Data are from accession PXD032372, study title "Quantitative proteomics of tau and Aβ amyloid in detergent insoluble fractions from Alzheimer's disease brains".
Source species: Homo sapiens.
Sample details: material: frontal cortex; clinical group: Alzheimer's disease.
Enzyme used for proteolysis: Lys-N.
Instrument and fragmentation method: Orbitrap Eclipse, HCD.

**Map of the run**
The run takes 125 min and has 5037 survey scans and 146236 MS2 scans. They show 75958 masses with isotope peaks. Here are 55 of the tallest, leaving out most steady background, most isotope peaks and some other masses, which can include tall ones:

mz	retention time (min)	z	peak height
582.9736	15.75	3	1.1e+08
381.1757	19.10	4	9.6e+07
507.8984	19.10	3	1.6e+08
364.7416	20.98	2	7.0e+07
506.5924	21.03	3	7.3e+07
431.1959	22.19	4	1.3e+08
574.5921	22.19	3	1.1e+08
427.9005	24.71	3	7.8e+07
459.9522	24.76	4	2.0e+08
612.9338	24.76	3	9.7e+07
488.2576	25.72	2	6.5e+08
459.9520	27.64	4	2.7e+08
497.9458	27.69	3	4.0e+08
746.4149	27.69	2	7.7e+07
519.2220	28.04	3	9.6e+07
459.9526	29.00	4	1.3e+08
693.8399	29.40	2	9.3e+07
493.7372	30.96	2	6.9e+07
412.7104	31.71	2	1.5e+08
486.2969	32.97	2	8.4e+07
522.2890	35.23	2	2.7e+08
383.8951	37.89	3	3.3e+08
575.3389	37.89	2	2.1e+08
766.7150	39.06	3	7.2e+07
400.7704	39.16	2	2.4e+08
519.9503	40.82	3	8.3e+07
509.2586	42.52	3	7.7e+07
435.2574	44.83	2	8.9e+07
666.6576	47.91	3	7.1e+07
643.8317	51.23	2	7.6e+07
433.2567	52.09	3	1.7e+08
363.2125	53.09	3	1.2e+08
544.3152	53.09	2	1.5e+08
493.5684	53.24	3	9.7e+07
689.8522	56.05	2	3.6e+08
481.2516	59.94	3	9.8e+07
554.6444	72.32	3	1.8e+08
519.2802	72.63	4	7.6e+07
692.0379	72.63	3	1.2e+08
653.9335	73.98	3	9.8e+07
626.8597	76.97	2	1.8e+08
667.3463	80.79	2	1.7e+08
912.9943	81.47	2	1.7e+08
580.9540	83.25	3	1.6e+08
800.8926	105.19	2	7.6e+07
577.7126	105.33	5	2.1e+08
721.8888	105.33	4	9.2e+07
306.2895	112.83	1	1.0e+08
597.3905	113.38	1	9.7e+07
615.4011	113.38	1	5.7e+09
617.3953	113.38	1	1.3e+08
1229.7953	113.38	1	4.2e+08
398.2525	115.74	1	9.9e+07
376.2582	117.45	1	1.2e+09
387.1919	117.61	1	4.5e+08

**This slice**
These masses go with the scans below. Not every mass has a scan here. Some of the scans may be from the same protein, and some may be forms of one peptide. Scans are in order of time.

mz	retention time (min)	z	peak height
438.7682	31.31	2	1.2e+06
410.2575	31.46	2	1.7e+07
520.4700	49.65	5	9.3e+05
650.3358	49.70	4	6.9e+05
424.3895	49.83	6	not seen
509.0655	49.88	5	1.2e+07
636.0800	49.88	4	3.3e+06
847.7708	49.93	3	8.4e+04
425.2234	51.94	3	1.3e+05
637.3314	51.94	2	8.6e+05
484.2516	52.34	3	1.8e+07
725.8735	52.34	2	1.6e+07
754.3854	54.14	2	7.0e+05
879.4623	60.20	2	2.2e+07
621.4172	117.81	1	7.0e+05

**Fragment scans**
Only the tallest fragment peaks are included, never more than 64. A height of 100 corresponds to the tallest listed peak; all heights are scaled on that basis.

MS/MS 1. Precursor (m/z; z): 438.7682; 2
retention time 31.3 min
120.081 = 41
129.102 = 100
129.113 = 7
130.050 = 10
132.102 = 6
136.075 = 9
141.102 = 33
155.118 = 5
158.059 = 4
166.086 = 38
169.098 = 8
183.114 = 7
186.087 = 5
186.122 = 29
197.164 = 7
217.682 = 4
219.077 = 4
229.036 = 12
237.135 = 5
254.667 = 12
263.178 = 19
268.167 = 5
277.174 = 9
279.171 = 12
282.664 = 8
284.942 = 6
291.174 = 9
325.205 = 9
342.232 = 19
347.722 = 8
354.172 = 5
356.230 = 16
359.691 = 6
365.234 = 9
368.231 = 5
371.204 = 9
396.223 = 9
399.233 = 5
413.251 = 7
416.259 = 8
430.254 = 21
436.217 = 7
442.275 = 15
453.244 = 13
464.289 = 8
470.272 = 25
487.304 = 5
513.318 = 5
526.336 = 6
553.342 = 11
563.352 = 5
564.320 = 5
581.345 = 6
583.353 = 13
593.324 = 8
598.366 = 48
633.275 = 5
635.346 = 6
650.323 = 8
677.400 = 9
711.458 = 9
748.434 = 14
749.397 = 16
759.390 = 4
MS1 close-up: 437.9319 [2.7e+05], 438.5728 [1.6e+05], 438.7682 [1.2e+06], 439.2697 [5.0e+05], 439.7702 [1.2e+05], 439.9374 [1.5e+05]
Interpretation: KANVK(+57.02)IF
Certainty: 0.85
Peak identities:
598.37 b5
120.08 imm(F)
166.09 y1
470.27 internal ANVK(+57.02)
430.25 precursor-NH3^2
356.23 b6^2
748.43 y6
279.17 y2
291.17 b5-NH3^2
711.46 b6
677.40 y5
396.22 b4-NH3
347.72 b6-NH3^2
464.29 y3
183.11 b2-NH3
413.25 b4
581.35 b5-NH3
399.23 internal NVK(+57.02)
563.35 y4

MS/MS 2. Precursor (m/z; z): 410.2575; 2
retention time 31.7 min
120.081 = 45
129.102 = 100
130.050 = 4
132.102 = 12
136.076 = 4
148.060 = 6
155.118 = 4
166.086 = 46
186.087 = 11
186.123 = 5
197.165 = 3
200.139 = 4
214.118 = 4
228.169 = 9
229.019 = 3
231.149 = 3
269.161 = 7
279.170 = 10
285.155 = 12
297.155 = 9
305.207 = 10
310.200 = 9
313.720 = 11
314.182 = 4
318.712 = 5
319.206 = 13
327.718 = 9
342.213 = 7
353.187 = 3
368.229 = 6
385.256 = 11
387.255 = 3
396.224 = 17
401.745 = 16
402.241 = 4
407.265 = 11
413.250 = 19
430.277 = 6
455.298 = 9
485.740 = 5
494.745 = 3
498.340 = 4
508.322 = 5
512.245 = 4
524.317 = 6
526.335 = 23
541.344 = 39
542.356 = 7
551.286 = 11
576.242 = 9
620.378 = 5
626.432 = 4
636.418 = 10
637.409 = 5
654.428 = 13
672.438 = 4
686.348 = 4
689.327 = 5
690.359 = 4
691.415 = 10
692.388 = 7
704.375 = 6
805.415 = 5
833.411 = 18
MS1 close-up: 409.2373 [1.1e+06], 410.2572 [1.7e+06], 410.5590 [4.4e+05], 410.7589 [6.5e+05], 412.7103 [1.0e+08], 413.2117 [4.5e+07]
Relative to scan 1, the neutral mass is about 57.02 Da lighter. Recurring here: that scan's b4, y1 and y2. Moved by the same mass, divided by the ion's charge: scan 1's b5 to 541.34, b6 to 654.43, b6^2 to 327.72, y3 to 407.27, y5 to 620.38.
Interpretation: KANVKIF
Certainty: 0.99
Peak identities:
166.09 y1
120.08 imm(F)
541.34 b5
413.25 b4
396.22 b4-NH3
401.75 precursor-NH3^2
654.43 b6
319.21 b6-NH3^2
285.16 internal ANV
385.26 a4
407.27 y3
186.09 internal AN
691.42 y6
636.42 b6-H2O
279.17 y2
297.16 b3-NH3
327.72 b6^2
455.30 internal NVKI
228.17 internal VK
342.21 internal NVK
524.32 b5-NH3
186.12 internal NV-CO
318.71 b6-H2O^2
620.38 y5
314.18 b3
626.43 a6
214.12 internal NV
200.14 b2

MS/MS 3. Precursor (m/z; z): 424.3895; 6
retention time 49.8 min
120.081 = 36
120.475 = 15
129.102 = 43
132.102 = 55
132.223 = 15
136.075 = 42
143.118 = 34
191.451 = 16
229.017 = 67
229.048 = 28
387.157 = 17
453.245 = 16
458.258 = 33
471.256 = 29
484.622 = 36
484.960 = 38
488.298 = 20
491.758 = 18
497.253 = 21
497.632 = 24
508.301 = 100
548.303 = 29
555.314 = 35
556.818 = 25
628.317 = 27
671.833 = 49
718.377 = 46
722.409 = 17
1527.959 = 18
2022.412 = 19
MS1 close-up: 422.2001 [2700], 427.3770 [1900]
Interpretation: KSAPSIPKENFSC(+57.02)LTRLDHNRA
Certainty: 0.90
Peak identities:
671.83 y11^2
120.08 imm(F)
471.26 b5
548.30 y9^2
628.32 y10^2
497.25 y4
491.76 y8^2
453.25 b5-H2O

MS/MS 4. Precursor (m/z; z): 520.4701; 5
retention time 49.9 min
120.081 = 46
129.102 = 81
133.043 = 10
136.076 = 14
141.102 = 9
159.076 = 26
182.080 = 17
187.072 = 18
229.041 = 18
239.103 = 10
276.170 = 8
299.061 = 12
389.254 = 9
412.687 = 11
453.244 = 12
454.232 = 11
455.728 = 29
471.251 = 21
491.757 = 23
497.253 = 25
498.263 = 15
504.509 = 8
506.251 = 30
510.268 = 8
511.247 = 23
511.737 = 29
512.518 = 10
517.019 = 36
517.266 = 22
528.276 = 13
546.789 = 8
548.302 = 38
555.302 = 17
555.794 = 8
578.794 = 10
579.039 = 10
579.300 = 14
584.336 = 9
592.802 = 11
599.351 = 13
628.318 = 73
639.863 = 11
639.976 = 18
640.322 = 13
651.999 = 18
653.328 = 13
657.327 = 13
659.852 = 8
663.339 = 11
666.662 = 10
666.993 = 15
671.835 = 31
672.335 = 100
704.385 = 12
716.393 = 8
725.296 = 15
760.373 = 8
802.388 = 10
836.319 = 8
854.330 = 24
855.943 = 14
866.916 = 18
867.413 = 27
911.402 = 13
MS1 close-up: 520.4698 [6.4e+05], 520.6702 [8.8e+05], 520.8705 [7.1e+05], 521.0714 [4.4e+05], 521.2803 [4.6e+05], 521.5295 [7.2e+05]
Compared with scan 3, the neutral mass is about 57.02 Da heavier. Recurring here: scan 3's b5, y4, y8^2, y9^2, y10^2 and y11^2.
Interpretation: KSAPSIPK(+57.02)ENFSC(+57.02)LTRLDHNRA
Certainty: 0.60
Alternative assignments: KSAPSIPKE(+57.02)NFSC(+57.02)LTRLDHNRA (0.10)
Peak identities under the best match:
672.34 y16^3
628.32 y10^2
120.08 imm(F)
548.30 y9^2
671.84 y11^2
867.41 y14^2+i
497.25 y4
491.76 y8^2
471.25 b5
866.92 y14^2
639.98 y15^3
555.30 b10^2
453.24 b5-H2O
663.34 b12-H2O^2
454.23 b5-NH3
802.39 y13^2
133.04 imm(C(cam))
584.34 b6
546.79 b10-NH3^2

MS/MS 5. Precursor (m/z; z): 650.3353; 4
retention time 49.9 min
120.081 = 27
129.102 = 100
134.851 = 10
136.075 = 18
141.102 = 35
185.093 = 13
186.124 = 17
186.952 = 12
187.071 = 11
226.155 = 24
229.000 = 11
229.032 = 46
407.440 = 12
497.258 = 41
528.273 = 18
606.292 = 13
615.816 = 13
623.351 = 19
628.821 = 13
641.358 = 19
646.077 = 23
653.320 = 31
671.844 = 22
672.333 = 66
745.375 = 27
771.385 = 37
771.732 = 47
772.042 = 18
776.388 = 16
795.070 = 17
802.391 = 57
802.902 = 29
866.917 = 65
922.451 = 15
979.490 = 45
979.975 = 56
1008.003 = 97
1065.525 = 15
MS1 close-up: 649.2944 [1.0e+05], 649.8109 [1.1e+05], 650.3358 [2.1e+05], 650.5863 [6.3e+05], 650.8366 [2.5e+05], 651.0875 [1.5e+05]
Interpretation: K(+57.02)SAPSIPKENFSC(+57.02)LTRLDHNRA
Certainty: 0.15
Alternative assignments: (+57.02)-KSAPSIPKENFSC(+57.02)LTRLDHNRA (0.15)
Peak identities under the best match:
866.92 y14^2
802.39 y13^2
979.49 y16^2
497.26 y4
653.32 y16^3
120.08 imm(F)
745.38 y12^2
646.08 precursor-NH3^4
671.84 y11^2
623.35 b6-H2O
641.36 b6
528.27 b5
922.45 y15-NH3^2

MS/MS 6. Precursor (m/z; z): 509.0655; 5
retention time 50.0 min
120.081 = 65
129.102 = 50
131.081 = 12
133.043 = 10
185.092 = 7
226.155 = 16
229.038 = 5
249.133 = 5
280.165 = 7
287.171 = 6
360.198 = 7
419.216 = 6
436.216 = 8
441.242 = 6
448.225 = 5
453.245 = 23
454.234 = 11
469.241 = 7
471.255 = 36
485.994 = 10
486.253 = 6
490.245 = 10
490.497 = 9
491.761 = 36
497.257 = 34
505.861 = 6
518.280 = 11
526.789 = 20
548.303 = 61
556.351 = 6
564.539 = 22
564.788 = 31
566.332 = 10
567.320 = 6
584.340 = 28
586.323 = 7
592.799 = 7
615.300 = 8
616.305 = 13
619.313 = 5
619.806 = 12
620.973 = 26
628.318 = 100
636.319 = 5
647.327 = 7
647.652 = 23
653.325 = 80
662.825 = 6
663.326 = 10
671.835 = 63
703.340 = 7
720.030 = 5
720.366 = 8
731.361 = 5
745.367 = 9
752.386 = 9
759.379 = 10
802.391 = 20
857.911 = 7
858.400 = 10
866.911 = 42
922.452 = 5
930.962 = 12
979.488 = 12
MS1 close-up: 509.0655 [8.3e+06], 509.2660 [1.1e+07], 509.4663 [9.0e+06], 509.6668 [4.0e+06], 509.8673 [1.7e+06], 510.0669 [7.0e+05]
The same neutral mass as scan 3, at another charge and at about the same time. Recurring here: scan 3's b5, y4, y8^2, y9^2, y10^2 and y11^2.
Interpretation: KSAPSIPKENFSC(+57.02)LTRLDHNRA
Certainty: 0.99
Peak identities:
628.32 y10^2
653.33 y16^3
120.08 imm(F)
671.84 y11^2
548.30 y9^2
866.91 y14^2
471.26 b5
491.76 y8^2
497.26 y4
584.34 b6
620.97 y15^3
453.25 b5-H2O
526.79 b10^2
802.39 y13^2
226.16 internal PK
616.31 internal PKENF
930.96 y15^2
979.49 y16^2
619.81 y10-NH3^2
454.23 b5-NH3
518.28 b10-NH3^2
566.33 b6-H2O
133.04 imm(C(cam))
858.40 y14-NH3^2
663.33 y11-NH3^2
752.39 y19^3
745.37 y12^2
720.37 y18^3+i
360.20 y3
185.09 internal PS
469.24 internal PKEN
703.34 internal PKENFS
857.91 y14-H2O^2
662.83 y11-H2O^2
287.17 b3
419.22 y10^3
441.24 y7^2
720.03 y18^3
448.23 y11^3
249.13 y4^2
619.31 y10-H2O^2
922.45 y15-NH3^2

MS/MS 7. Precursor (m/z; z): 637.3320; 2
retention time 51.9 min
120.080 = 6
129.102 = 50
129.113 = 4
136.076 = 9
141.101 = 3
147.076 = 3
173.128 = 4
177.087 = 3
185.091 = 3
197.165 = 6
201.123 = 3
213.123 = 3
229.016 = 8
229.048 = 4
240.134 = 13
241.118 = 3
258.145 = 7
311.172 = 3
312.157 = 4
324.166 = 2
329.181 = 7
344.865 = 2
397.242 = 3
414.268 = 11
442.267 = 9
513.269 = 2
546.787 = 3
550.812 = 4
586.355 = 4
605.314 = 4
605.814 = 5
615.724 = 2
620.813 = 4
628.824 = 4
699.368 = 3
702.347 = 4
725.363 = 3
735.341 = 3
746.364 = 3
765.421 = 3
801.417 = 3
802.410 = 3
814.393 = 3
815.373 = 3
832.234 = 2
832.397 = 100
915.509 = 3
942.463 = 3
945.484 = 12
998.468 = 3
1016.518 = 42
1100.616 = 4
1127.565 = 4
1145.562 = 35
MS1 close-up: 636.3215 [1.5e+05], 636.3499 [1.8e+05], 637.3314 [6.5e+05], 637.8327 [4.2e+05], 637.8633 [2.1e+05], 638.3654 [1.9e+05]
Interpretation: KEAIPSRFYY
Certainty: 0.99
Peak identities:
832.40 y6
1016.52 y8
1145.56 y9
240.13 b2-H2O
945.48 y7
414.27 a4
136.08 imm(Y)
442.27 b4
258.15 b2
329.18 b3
120.08 imm(F)
312.16 b3-NH3
1127.57 y9-H2O
129.11 imm(R)
628.82 precursor-NH3^2
311.17 b3-H2O
814.39 y6-H2O
185.09 internal PS
815.37 y6-NH3
765.42 b7-NH3
546.79 b9^2
241.12 b2-NH3
735.34 y5

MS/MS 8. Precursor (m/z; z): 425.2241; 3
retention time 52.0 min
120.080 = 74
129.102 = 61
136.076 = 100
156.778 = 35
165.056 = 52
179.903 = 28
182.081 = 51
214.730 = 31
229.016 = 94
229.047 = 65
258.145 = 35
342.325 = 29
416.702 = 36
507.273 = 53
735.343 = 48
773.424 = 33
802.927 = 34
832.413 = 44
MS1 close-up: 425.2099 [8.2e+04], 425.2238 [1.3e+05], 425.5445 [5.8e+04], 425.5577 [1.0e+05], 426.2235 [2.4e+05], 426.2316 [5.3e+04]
Interpretation: KEAIPSRFYY
Certainty: 0.90
Peak identities:
136.08 imm(Y)
120.08 imm(F)
182.08 y1
735.34 y5
416.70 y6^2
258.15 b2

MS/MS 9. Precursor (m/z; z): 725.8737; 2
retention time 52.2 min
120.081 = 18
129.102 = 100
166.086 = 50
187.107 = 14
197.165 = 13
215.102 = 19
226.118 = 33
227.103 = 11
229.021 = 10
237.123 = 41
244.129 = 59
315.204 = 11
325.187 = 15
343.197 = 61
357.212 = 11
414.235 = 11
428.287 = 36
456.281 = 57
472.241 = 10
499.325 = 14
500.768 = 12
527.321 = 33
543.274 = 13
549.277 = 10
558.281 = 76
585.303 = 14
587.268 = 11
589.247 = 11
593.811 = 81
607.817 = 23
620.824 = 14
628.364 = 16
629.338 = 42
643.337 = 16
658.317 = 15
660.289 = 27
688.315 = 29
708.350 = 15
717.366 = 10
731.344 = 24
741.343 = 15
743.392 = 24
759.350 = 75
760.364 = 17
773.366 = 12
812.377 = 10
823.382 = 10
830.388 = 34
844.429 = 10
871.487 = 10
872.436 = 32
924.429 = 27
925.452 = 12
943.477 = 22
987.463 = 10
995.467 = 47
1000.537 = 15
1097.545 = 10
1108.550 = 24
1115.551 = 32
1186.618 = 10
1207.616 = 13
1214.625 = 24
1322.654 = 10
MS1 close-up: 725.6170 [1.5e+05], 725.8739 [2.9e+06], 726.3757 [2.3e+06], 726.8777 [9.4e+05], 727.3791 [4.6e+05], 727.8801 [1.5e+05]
Interpretation: KDVIATDKEDVAF
Certainty: 0.99
Peak identities:
558.28 b10^2
343.20 b3
244.13 b2
456.28 b4
166.09 y1
995.47 y9
237.12 y2
428.29 a4
527.32 b5
226.12 b2-H2O
1115.55 b10
924.43 y8
1214.63 b11
1108.55 y10
743.39 b7
607.82 b11^2
215.10 internal DV
120.08 imm(F)
643.34 b12^2
628.36 b6
325.19 b3-H2O
708.35 y6
1000.54 b9
187.11 internal DV-CO
499.33 a5
1207.62 y11
500.77 b9^2
227.10 b2-NH3
315.20 a3
871.49 b8
1097.55 b10-H2O
549.28 b10-H2O^2
717.37 precursor-NH3^2
1322.65 y12
472.24 internal KEDV
823.38 y7

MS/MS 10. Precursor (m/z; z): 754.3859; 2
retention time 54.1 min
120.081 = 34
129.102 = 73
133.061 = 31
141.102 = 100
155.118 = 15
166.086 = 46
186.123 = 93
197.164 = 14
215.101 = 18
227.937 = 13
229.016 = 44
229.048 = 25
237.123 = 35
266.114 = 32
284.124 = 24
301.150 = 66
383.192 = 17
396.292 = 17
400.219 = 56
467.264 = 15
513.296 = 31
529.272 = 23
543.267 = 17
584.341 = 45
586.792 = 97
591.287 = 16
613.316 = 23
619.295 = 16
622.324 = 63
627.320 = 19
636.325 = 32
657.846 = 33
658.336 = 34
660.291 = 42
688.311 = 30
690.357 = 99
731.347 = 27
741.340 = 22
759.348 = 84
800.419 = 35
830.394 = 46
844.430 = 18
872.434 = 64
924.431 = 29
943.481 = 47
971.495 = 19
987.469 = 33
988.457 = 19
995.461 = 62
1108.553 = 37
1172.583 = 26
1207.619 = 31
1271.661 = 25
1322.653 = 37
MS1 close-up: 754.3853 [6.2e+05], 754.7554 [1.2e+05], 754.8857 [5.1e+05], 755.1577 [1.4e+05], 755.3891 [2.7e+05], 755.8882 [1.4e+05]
Against scan 9, the neutral mass is about 57.02 Da heavier. Recurring here: scan 9's y1, y2, y8, y9, y10, y11 and y12. Moved by the same mass: scan 9's b2 to 301.15, b3 to 400.22, b4 to 513.30, b5 to 584.34, b7 to 800.42.
Interpretation: (+57.02)-KDVIATDKEDVAF
Certainty: 0.80
Alternative assignments: K(+57.02)DVIATDKEDVAF (0.10)
Peak identities under the best match:
586.79 b10^2
186.12 b1
301.15 b2
995.46 y9
400.22 b3
166.09 y1
584.34 b5
1322.65 y12
1108.55 y10
800.42 b7
237.12 y2
120.08 imm(F)
636.33 b11^2
513.30 b4
1207.62 y11
924.43 y8
1172.58 b10
284.12 b2-NH3
627.32 b11-H2O^2
215.10 internal DV
383.19 b3-NH3

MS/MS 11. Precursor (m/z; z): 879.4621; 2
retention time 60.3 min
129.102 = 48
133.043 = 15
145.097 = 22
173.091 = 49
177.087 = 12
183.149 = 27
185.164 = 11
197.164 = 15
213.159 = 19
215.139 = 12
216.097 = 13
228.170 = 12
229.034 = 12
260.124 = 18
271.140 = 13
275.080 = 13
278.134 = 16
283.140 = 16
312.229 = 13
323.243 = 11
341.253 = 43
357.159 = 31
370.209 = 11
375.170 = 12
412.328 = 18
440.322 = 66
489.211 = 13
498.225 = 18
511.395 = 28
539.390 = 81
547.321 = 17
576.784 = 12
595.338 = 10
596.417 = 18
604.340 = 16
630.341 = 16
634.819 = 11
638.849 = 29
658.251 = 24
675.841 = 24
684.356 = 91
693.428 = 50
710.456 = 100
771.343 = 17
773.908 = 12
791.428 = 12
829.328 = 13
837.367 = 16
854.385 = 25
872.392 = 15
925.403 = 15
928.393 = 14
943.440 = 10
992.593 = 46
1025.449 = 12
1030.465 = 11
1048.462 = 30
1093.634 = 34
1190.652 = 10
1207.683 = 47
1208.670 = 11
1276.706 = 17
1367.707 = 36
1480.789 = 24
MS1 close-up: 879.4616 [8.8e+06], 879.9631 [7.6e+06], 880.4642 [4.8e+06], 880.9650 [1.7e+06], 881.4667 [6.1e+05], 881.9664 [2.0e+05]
Interpretation: KVIVVGNPANTNC(+57.02)LTAS
Certainty: 0.99
Peak identities:
710.46 b7
684.36 b13^2
539.39 b5
440.32 b4
693.43 b7-NH3
173.09 internal TA
1207.68 b12
992.59 b10
341.25 b3
1367.71 b13
1093.63 b11
357.16 internal C(+57.02)LT-H2O
1048.46 y10
511.40 a5
675.84 b13-NH3^2
1480.79 b14
145.10 internal TA-CO
213.16 internal VI
596.42 b6
412.33 a4
260.12 y3-H2O
547.32 b11^2
278.13 y3
283.14 internal NPA
604.34 b12^2
133.04 imm(C(cam))
271.14 internal VGN
312.23 internal VIV
489.21 internal TNC(+57.02)L
275.08 internal NC(+57.02)
216.10 internal NT
228.17 b2
791.43 b15^2
177.09 y2
215.14 internal LT
375.17 internal C(+57.02)LT
370.21 internal VVGN
1030.47 y10-H2O
185.16 internal VI-CO
323.24 b3-H2O
1190.65 b12-NH3
595.34 b12-H2O^2

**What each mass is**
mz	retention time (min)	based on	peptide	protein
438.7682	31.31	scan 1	KANVK(+57.02)IF	MDH1
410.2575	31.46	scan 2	KANVKIF	MDH1
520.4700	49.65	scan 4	KSAPSIPK(+57.02)ENFSC(+57.02)LTRLDHNRA (uncertain)	MDH1, if the peptide is right
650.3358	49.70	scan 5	K(+57.02)SAPSIPKENFSC(+57.02)LTRLDHNRA (only a guess)	MDH1, if the peptide is right
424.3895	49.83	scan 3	KSAPSIPKENFSC(+57.02)LTRLDHNRA	MDH1
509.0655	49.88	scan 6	KSAPSIPKENFSC(+57.02)LTRLDHNRA	MDH1
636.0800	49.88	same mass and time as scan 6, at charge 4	KSAPSIPKENFSC(+57.02)LTRLDHNRA	MDH1
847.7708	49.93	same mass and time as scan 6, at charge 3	KSAPSIPKENFSC(+57.02)LTRLDHNRA	MDH1
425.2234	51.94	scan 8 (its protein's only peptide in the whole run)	KEAIPSRFYY	ENPP6 (rests on one peptide)
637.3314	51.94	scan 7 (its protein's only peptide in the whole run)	KEAIPSRFYY	ENPP6 (rests on one peptide)
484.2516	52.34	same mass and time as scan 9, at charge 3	KDVIATDKEDVAF	MDH1
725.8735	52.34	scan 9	KDVIATDKEDVAF	MDH1
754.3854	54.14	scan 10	(+57.02)-KDVIATDKEDVAF (site uncertain)	MDH1
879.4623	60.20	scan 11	KVIVVGNPANTNC(+57.02)LTAS	MDH1
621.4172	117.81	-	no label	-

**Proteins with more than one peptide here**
- Scans 1, 2, 3, 6, 9, 10 and 11: 4 peptides of Malate dehydrogenase, cytoplasmic (MDH1, P40925). These scans cover residues 66-78, 103-109 and 125-163 of its 334 residues. Scans 4 and 5 may belong here too.